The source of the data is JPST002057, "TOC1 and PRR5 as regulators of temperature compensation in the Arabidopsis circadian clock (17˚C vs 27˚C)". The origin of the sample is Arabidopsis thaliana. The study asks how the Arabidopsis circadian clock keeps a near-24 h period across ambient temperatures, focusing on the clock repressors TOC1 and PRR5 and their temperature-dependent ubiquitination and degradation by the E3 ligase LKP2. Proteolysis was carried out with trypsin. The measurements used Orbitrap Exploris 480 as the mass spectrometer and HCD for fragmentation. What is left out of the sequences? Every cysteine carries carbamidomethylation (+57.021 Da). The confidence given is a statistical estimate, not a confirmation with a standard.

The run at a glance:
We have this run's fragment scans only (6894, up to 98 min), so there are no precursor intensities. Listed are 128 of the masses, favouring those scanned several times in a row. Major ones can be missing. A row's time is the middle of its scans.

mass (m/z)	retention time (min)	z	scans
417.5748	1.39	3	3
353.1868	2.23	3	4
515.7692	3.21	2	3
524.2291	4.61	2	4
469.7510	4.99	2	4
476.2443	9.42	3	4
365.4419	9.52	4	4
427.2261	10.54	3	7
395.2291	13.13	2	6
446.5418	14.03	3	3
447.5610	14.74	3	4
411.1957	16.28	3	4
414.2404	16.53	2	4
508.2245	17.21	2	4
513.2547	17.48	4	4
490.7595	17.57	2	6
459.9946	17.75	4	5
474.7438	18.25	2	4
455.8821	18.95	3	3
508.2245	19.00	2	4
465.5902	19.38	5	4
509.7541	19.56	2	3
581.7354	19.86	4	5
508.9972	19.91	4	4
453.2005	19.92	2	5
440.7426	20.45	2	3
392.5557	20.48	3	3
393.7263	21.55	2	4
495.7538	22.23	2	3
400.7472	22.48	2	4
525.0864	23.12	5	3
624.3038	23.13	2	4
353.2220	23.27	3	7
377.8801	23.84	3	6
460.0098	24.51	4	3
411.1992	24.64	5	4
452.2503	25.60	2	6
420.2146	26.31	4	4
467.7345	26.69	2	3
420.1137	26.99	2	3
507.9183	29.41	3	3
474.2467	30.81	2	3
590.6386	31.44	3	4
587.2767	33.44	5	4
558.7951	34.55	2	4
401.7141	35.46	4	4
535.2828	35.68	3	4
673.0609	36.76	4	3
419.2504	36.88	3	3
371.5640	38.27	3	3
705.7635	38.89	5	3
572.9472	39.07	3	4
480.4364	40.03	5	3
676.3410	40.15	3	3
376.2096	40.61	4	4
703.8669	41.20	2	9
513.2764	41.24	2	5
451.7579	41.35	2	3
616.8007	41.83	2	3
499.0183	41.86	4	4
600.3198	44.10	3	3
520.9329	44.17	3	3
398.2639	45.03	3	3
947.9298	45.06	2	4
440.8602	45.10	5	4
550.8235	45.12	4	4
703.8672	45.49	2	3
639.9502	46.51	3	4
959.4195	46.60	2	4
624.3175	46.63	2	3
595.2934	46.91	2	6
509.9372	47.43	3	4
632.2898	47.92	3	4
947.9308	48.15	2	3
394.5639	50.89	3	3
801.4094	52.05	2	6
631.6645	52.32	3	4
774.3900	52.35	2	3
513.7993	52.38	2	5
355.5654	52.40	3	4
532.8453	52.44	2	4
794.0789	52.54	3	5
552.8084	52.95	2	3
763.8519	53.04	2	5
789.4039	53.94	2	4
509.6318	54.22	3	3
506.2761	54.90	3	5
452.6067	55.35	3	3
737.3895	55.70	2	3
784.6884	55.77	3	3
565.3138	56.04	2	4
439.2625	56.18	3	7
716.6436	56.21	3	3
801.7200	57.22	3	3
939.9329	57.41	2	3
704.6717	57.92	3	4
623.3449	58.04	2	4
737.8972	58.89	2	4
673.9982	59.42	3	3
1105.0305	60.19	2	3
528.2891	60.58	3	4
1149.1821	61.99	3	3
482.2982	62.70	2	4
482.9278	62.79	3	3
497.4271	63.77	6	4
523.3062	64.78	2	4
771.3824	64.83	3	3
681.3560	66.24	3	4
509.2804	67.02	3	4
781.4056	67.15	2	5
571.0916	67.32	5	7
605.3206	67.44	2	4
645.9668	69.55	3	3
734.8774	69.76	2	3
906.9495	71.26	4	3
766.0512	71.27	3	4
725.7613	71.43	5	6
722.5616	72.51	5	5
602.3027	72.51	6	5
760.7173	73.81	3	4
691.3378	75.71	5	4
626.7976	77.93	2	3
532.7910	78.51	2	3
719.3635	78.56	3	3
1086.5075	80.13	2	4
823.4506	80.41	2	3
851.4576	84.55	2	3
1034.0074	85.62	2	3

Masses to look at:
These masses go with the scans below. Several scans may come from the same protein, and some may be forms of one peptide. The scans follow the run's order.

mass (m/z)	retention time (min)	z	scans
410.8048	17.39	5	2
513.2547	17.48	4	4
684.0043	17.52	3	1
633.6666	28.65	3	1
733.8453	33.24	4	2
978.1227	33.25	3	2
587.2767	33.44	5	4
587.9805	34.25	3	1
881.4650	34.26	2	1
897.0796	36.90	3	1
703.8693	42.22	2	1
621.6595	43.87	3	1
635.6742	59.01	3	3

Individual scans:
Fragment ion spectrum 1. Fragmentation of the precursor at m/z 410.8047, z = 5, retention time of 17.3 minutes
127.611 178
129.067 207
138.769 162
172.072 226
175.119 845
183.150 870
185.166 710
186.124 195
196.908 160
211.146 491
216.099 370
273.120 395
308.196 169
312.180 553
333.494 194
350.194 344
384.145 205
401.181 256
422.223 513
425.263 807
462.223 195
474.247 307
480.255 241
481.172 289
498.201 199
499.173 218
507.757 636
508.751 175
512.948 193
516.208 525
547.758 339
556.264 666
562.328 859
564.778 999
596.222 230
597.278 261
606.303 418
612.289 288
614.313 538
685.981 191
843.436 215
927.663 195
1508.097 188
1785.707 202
Matched peaks: {"175.119": "y1", "312.180": "y2", "425.263": "y3", "562.328": "y4", "350.194": "y5^2", "843.436": "y7", "422.223": "y7^2", "507.757": "y9^2", "564.778": "y10^2", "614.313": "y11^2", "216.099": "b2", "273.120": "b3", "401.181": "b4", "516.208": "b5", "556.264": "y10-NH3^2", "498.201": "b5-H2O", "499.173": "b5-NH3", "172.072": "int NG", "183.150": "int PL-CO", "211.146": "int PL"}
First choice: TNGQDPPLVNGNGSHHLHR (0.99)

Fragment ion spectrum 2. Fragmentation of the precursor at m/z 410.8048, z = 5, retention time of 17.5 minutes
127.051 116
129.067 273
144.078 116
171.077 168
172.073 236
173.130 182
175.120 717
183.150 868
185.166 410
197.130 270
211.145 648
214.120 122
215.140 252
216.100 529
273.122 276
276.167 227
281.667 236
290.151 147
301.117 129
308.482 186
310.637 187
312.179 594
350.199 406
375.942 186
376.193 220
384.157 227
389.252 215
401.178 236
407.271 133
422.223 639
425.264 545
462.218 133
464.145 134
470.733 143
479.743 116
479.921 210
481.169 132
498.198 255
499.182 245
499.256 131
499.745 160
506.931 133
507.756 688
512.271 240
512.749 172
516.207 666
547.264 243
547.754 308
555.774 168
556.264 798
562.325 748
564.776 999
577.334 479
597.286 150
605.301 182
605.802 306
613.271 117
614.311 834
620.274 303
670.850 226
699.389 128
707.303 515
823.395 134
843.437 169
Same precursor as scan 1 and at about the same time. Recurring here: that scan's y3, y4, y5^2, y7, y7^2, y9^2, y10^2 and y11^2.
Matched peaks: {"175.120": "y1", "312.179": "y2", "425.264": "y3", "562.325": "y4", "281.667": "y4^2", "699.389": "y5", "350.199": "y5^2", "843.437": "y7", "422.223": "y7^2", "507.756": "y9^2", "564.776": "y10^2", "614.311": "y11^2", "670.850": "y12^2", "479.921": "y13^3", "512.271": "y14^3", "216.100": "b2", "273.122": "b3", "401.178": "b4", "516.207": "b5", "613.271": "b6", "823.395": "b8", "470.733": "y8-NH3^2", "555.774": "y10-H2O^2", "556.264": "y10-NH3^2", "605.301": "y11-H2O^2", "605.802": "y11-NH3^2", "384.157": "b4-NH3", "498.198": "b5-H2O", "499.182": "b5-NH3", "144.078": "int NG-CO", "172.073": "int NG", "183.150": "int PL-CO", "211.145": "int PL", "214.120": "int VN", "301.117": "int GQD", "407.271": "int PPLV"}
First choice: TNGQDPPLVNGNGSHHLHR (0.99)

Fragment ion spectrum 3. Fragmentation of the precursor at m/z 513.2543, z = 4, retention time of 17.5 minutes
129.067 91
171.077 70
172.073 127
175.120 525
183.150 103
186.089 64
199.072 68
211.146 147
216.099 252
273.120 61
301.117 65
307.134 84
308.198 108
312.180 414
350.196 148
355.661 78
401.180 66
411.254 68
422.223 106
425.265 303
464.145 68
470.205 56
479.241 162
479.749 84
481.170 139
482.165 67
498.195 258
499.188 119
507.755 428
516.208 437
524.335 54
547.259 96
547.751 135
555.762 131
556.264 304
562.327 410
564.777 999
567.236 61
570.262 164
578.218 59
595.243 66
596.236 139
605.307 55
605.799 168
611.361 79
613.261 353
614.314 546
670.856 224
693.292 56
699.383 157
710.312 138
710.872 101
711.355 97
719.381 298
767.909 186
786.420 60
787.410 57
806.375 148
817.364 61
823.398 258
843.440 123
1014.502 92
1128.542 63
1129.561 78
The same neutral mass as scan 2, in a different charge state and at about the same time. Shared peaks include that scan's y5, y5^2, y7, y7^2, y9^2, y10^2, y11^2 and y12^2.
Matched peaks: {"175.120": "y1", "312.180": "y2", "425.265": "y3", "562.327": "y4", "699.383": "y5", "350.196": "y5^2", "786.420": "y6", "843.440": "y7", "422.223": "y7^2", "479.241": "y8^2", "1014.502": "y9", "507.755": "y9^2", "1128.542": "y10", "564.777": "y10^2", "614.314": "y11^2", "670.856": "y12^2", "719.381": "y13^2", "767.909": "y14^2", "216.099": "b2", "273.120": "b3", "401.180": "b4", "516.208": "b5", "613.261": "b6", "710.312": "b7", "823.398": "b8", "556.264": "y10-NH3^2", "605.307": "y11-H2O^2", "605.799": "y11-NH3^2", "710.872": "y13-NH3^2", "199.072": "b2-NH3", "498.195": "b5-H2O", "596.236": "b6-NH3", "693.292": "b7-NH3", "806.375": "b8-NH3", "172.073": "int NG", "183.150": "int PL-CO", "186.089": "int GQ", "211.146": "int PL", "301.117": "int GQD", "308.198": "int PPL"}
First choice: TNGQDPPLVNGNGSHHLHR (0.99)

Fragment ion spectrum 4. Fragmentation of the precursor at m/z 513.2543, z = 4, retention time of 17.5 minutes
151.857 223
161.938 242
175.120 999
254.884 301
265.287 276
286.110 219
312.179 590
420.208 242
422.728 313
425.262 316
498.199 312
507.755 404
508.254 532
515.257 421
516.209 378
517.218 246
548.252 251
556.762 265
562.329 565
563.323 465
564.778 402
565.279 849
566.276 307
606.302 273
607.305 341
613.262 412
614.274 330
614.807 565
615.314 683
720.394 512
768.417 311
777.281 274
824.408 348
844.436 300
Same precursor as scan 3 and at about the same time. Shared peaks include that scan's b5, b6, y1, y2, y3, y4, y9^2 and y10^2.
Matched peaks: {"175.120": "y1", "312.179": "y2", "425.262": "y3", "562.329": "y4", "507.755": "y9^2", "564.778": "y10^2", "516.209": "b5", "613.262": "b6", "498.199": "b5-H2O"}
First choice: TNGQDPPLVNGNGSHHLHR (0.90)

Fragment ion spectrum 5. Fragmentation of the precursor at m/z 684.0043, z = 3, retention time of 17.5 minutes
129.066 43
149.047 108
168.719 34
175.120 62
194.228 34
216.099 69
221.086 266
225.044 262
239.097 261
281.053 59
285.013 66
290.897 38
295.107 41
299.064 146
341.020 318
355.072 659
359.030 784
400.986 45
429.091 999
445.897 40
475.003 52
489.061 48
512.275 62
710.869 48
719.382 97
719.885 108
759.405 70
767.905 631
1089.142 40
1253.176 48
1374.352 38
The same neutral mass as scan 3, at another charge and at about the same time. Shared peaks include that scan's b2, y1, y13^2 and y14^2.
Matched peaks: {"175.120": "y1", "719.382": "y13^2", "767.905": "y14^2", "216.099": "b2", "710.869": "y13-NH3^2", "759.405": "y14-NH3^2", "719.885": "y13^2 M+1"}
First choice: TNGQDPPLVNGNGSHHLHR (0.60); alternatively another sequence or form (0.40)

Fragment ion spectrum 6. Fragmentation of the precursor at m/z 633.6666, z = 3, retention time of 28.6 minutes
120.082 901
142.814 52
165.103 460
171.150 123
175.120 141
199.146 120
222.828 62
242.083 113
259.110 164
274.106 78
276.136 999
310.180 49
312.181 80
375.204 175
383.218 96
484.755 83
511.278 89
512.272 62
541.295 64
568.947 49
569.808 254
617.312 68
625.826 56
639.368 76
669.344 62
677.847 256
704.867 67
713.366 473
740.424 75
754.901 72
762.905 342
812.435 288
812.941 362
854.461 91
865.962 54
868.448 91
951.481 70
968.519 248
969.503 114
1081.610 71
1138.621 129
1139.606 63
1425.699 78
Matched peaks: {"175.120": "y1", "312.181": "y2", "383.218": "y3", "511.278": "y4", "639.368": "y5", "740.424": "y6", "854.461": "y7", "968.519": "y8", "484.755": "y8^2", "541.295": "y9^2", "1138.621": "y10", "569.808": "y10^2", "677.847": "y12^2", "1425.699": "y13", "713.366": "y13^2", "762.905": "y14^2", "812.435": "y15^2", "276.136": "b2", "375.204": "b3", "951.481": "y8-NH3", "625.826": "y11-NH3^2", "669.344": "y12-NH3^2", "259.110": "b2-NH3", "171.150": "int VV-CO", "199.146": "int VV", "274.106": "int SEG", "120.082": "immonium F", "812.941": "y15^2 M+1"}
First choice: FQVVASEGINNTKQAHR (0.99)

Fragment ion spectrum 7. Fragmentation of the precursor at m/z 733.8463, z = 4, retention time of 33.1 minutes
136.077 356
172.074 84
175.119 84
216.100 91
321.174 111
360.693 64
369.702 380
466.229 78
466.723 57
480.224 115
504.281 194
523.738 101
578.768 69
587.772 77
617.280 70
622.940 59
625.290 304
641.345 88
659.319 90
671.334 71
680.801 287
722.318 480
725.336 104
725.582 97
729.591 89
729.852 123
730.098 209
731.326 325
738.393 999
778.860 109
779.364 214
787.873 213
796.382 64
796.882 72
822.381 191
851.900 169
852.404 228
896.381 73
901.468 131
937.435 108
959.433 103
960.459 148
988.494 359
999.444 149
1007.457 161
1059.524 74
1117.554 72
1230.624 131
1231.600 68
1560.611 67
Matched peaks: {"175.119": "y1", "504.281": "y4", "641.345": "y5", "321.174": "y5^2", "738.393": "y6", "369.702": "y6^2", "901.468": "y7", "988.494": "y8", "1059.524": "y9", "659.319": "b6", "822.381": "b7", "959.433": "b8", "480.224": "b8^2", "523.738": "b9^2", "587.772": "b10^2", "680.801": "b12^2", "731.326": "b13^2", "787.873": "b14^2", "851.900": "b15^2", "937.435": "b17^2", "625.290": "b17^3", "360.693": "y6-H2O^2", "578.768": "b10-H2O^2", "722.318": "b13-H2O^2", "778.860": "b14-H2O^2", "779.364": "b14-NH3^2", "1007.457": "b19-H2O^2", "729.591": "p-NH3^4", "172.074": "int NG", "216.100": "int SQ", "136.077": "immonium Y", "852.404": "b15^2 M+1"}
First choice: SRGTEQYHSQGETLQNGASYPHSLER (0.99)

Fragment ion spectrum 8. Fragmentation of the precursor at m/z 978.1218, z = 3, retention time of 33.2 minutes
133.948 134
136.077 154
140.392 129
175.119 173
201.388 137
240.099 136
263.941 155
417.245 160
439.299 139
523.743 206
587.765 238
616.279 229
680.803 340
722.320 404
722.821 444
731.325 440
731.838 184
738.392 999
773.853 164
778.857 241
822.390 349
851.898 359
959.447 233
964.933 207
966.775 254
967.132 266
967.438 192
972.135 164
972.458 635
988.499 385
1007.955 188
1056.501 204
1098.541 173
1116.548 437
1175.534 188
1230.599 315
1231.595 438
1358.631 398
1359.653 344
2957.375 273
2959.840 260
Same neutral mass as scan 7, at another charge and at about the same time. Recurring here: that scan's b9^2, b10^2, b12^2, b13^2, b15^2, y1, y6 and y8.
Matched peaks: {"175.119": "y1", "417.245": "y3", "738.392": "y6", "988.499": "y8", "1116.548": "y10", "1230.599": "y11", "1358.631": "y12", "822.390": "b7", "959.447": "b8", "523.743": "b9^2", "587.765": "b10^2", "616.279": "b11^2", "680.803": "b12^2", "731.325": "b13^2", "851.898": "b15^2", "1098.541": "y10-H2O", "722.320": "b13-H2O^2", "722.821": "b13-NH3^2", "778.857": "b14-H2O^2", "1007.955": "b19-NH3^2", "972.135": "p-H2O^3", "972.458": "p-NH3^3", "136.077": "immonium Y", "1231.595": "y11 M+1"}
First choice: SRGTEQYHSQGETLQNGASYPHSLER (0.99)

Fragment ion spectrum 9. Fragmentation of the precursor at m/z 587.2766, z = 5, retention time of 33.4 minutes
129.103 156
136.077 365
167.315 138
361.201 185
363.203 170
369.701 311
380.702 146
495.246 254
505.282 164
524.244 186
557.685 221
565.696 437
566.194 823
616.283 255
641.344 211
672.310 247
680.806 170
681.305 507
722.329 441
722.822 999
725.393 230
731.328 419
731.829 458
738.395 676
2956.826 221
The same neutral mass as scan 8, at another charge and at about the same time. Shared peaks include scan 8's b11^2, b12^2, b13^2 and y6.
Matched peaks: {"641.344": "y5", "738.395": "y6", "369.701": "y6^2", "616.283": "b11^2", "680.806": "b12^2", "731.328": "b13^2", "722.329": "b13-H2O^2", "722.822": "b13-NH3^2", "136.077": "immonium Y", "731.829": "b13^2 M+1"}
First choice: SRGTEQYHSQGETLQNGASYPHSLER (0.60); alternatively another sequence or form (0.40)

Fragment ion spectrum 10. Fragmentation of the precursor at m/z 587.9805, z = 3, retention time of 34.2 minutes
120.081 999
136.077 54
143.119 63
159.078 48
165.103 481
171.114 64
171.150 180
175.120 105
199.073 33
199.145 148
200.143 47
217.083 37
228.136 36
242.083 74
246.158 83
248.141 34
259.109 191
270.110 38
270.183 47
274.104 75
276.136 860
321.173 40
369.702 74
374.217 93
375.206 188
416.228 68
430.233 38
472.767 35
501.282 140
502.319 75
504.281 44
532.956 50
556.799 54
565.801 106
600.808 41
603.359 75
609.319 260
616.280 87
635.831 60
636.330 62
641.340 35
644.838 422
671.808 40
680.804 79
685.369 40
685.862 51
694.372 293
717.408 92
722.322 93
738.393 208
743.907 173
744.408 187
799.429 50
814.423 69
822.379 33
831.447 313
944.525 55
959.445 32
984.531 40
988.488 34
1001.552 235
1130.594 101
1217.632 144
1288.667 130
Matched peaks: {"175.120": "y1", "246.158": "y2", "374.217": "y3", "502.319": "y4", "603.359": "y5", "717.408": "y6", "831.447": "y7", "416.228": "y7^2", "944.525": "y8", "472.767": "y8^2", "1001.552": "y9", "501.282": "y9^2", "1130.594": "y10", "565.801": "y10^2", "1217.632": "y11", "609.319": "y11^2", "1288.667": "y12", "644.838": "y12^2", "694.372": "y13^2", "743.907": "y14^2", "276.136": "b2", "375.206": "b3", "814.423": "y7-NH3", "984.531": "y9-NH3", "556.799": "y10-H2O^2", "600.808": "y11-NH3^2", "635.831": "y12-H2O^2", "636.330": "y12-NH3^2", "685.369": "y13-H2O^2", "799.429": "y15-NH3^2", "259.109": "b2-NH3", "685.862": "b13-H2O^2", "248.141": "a2", "143.119": "int VA-CO", "159.078": "int AS", "171.114": "int VA", "171.150": "int VV-CO", "199.073": "int SE-H2O", "199.145": "int VV", "217.083": "int SE", "228.136": "int QV", "270.183": "int VVA", "274.104": "int SEG", "120.081": "immonium F", "744.408": "y14^2 M+1"}
First choice: FQVVASEGINNTKQAR (0.99)

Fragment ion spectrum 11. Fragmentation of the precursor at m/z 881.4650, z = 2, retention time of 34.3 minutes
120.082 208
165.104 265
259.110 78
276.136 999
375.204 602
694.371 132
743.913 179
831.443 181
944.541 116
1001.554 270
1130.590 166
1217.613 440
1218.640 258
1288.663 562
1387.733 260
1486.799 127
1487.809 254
The same neutral mass as scan 10, at another charge and at about the same time. Recurring here: scan 10's y7, y8, y9, y10, y11, y12, y13^2 and y14^2.
Matched peaks: {"831.443": "y7", "944.541": "y8", "1001.554": "y9", "1130.590": "y10", "1217.613": "y11", "1288.663": "y12", "1387.733": "y13", "694.371": "y13^2", "1486.799": "y14", "743.913": "y14^2", "276.136": "b2", "375.204": "b3", "259.110": "b2-NH3", "120.082": "immonium F"}
First choice: FQVVASEGINNTKQAR (0.99)

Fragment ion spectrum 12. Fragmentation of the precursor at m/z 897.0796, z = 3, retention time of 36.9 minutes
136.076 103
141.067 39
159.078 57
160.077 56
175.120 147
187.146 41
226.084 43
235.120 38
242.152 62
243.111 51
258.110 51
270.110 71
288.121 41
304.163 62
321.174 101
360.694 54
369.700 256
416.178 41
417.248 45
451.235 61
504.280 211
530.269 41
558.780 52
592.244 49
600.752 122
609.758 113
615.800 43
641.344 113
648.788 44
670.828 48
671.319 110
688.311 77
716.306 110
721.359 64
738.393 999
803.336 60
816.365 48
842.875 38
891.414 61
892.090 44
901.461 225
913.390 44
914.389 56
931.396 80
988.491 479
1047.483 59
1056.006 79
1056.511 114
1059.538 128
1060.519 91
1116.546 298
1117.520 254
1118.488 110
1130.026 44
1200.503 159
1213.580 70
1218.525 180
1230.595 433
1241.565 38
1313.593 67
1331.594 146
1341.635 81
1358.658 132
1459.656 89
Against scan 8, this peptide measures about 243.13 Da lighter. Recurring here: scan 8's y1, y3, y6, y8, y10, y11 and y12. Moved by the same mass, divided by the ion's charge: that scan's b8 to 716.306 (b6 here), b13^2 to 609.758 (b11^2 here).
Matched peaks: {"175.120": "y1", "304.163": "y2", "417.248": "y3", "504.280": "y4", "641.344": "y5", "321.174": "y5^2", "738.393": "y6", "369.700": "y6^2", "901.461": "y7", "451.235": "y7^2", "988.491": "y8", "1059.538": "y9", "530.269": "y9^2", "1116.546": "y10", "558.780": "y10^2", "1230.595": "y11", "615.800": "y11^2", "1358.658": "y12", "1056.006": "y19^2", "159.078": "b2", "288.121": "b3", "416.178": "b4", "716.306": "b6", "803.336": "b7", "931.396": "b8", "609.758": "b11^2", "1331.594": "b12", "1459.656": "b13", "360.694": "y6-H2O^2", "1213.580": "y11-NH3", "1341.635": "y12-NH3", "670.828": "y12-H2O^2", "671.319": "y12-NH3^2", "1047.483": "y19-NH3^2", "141.067": "b2-H2O", "270.110": "b3-H2O", "913.390": "b8-H2O", "1200.503": "b11-H2O", "600.752": "b11-H2O^2", "1313.593": "b12-H2O", "842.875": "b16-NH3^2", "688.311": "a6", "891.414": "p-NH3^3", "235.120": "int PH", "242.152": "int LQ", "243.111": "int QN", "258.110": "int EQ", "136.076": "immonium Y", "1056.511": "y19^2 M+1"}
First choice: GTEQYHSQGETLQNGASYPHSLER (0.99)

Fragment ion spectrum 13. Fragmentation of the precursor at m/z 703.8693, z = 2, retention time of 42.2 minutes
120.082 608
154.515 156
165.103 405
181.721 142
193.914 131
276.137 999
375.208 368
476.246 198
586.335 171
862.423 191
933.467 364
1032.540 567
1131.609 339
Against scan 11, the neutral mass is about 355.19 Da lighter. Recurring here: scan 11's b2 and b3. Moved by the same mass: that scan's y7 to 476.246 (y4 here), y11 to 862.423 (y8 here), y12 to 933.467 (y9 here), y13 to 1032.540 (y10 here), y14 to 1131.609 (y11 here).
Matched peaks: {"476.246": "y4", "862.423": "y8", "933.467": "y9", "1032.540": "y10", "1131.609": "y11", "276.137": "b2", "375.208": "b3", "120.082": "immonium F"}
First choice: FQVVASEGINNTK (0.90)

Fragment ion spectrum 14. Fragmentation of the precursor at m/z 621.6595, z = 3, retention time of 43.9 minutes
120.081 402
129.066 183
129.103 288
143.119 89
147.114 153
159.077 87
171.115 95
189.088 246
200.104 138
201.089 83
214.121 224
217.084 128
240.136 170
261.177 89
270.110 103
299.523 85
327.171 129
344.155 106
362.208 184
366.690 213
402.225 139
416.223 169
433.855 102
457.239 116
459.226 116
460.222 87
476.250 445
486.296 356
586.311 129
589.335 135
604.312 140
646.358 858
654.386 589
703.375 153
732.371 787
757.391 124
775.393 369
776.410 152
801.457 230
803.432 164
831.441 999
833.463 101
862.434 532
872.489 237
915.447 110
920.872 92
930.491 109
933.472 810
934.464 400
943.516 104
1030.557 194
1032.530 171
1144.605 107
Relative to scan 13, this peptide measures about 456.23 Da heavier. Recurring here: scan 13's y4, y8, y9 and y10. Shifted by that mass: scan 13's b2 to 732.371 (b7 here), b3 to 831.441 (b8 here).
Matched peaks: {"147.114": "y1", "362.208": "y3", "476.250": "y4", "589.335": "y5", "646.358": "y6", "775.393": "y7", "862.434": "y8", "933.472": "y9", "1032.530": "y10", "129.066": "b2", "200.104": "b3", "457.239": "b5", "604.312": "b6", "732.371": "b7", "366.690": "b7^2", "831.441": "b8", "416.223": "b8^2", "129.103": "y1-H2O", "459.226": "y4-NH3", "757.391": "y7-H2O", "915.447": "y9-H2O", "586.311": "b6-H2O", "143.119": "int VA-CO", "159.077": "int AS", "171.115": "int VA", "189.088": "int SE-CO", "201.089": "int AE", "217.084": "int SE", "120.081": "immonium F"}
First choice: GAAEKFQVVASEGINNTK (0.99)

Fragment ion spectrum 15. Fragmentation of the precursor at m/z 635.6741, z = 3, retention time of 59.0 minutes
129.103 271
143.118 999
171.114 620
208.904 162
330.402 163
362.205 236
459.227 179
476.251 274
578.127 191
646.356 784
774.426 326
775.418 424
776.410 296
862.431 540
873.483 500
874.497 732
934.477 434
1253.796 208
Relative to scan 13, this peptide measures about 498.28 Da heavier. The peaks in common include that scan's y4 and y8. Shifted by that mass: that scan's b2 to 774.426 (b7 here), b3 to 873.483 (b8 here).
Matched peaks: {"362.205": "y3", "476.251": "y4", "862.431": "y8", "171.114": "b2", "646.356": "b6", "774.426": "b7", "873.483": "b8", "129.103": "y1-H2O", "459.227": "y4-NH3", "143.118": "a2"}
First choice: GLAEKFQVVASEGINNTK (0.90)

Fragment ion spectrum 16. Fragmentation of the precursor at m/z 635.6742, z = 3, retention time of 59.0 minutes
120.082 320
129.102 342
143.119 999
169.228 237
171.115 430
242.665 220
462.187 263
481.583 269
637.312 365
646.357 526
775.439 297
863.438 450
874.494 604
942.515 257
Matched peaks: {"171.115": "b2", "646.357": "b6", "129.102": "y1-H2O", "143.119": "a2", "120.082": "immonium F"}
First choice: GLAEKFQVVASEGINNTK (0.60); alternatively another sequence or form (0.40)

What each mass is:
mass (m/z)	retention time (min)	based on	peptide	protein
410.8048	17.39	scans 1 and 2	TNGQDPPLVNGNGSHHLHR	APRR1
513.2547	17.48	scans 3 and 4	TNGQDPPLVNGNGSHHLHR	APRR1
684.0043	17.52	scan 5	TNGQDPPLVNGNGSHHLHR (uncertain)	APRR1, if the peptide is right
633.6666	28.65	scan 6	FQVVASEGINNTKQAHR	APRR1
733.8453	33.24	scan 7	SRGTEQYHSQGETLQNGASYPHSLER	APRR1
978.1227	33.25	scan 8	SRGTEQYHSQGETLQNGASYPHSLER	APRR1
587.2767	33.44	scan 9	SRGTEQYHSQGETLQNGASYPHSLER (uncertain)	APRR1, if the peptide is right
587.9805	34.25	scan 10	FQVVASEGINNTKQAR	APRR1
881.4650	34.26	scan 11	FQVVASEGINNTKQAR	APRR1
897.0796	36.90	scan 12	GTEQYHSQGETLQNGASYPHSLER	APRR1
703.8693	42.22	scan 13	FQVVASEGINNTK	APRR1
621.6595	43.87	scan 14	GAAEKFQVVASEGINNTK	APRR1
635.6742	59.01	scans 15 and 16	GLAEKFQVVASEGINNTK	APRR1

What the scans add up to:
- Scans 1, 2, 3, 4, 6, 7, 8, 10, 11, 12, 13, 14 and 15: 8 peptides of Two-component response regulator-like APRR1 (APRR1, Q9LKL2). These scans cover residues 300-320 and 331-397 of its 618 residues. Scans 5, 9 and 16 may belong here too.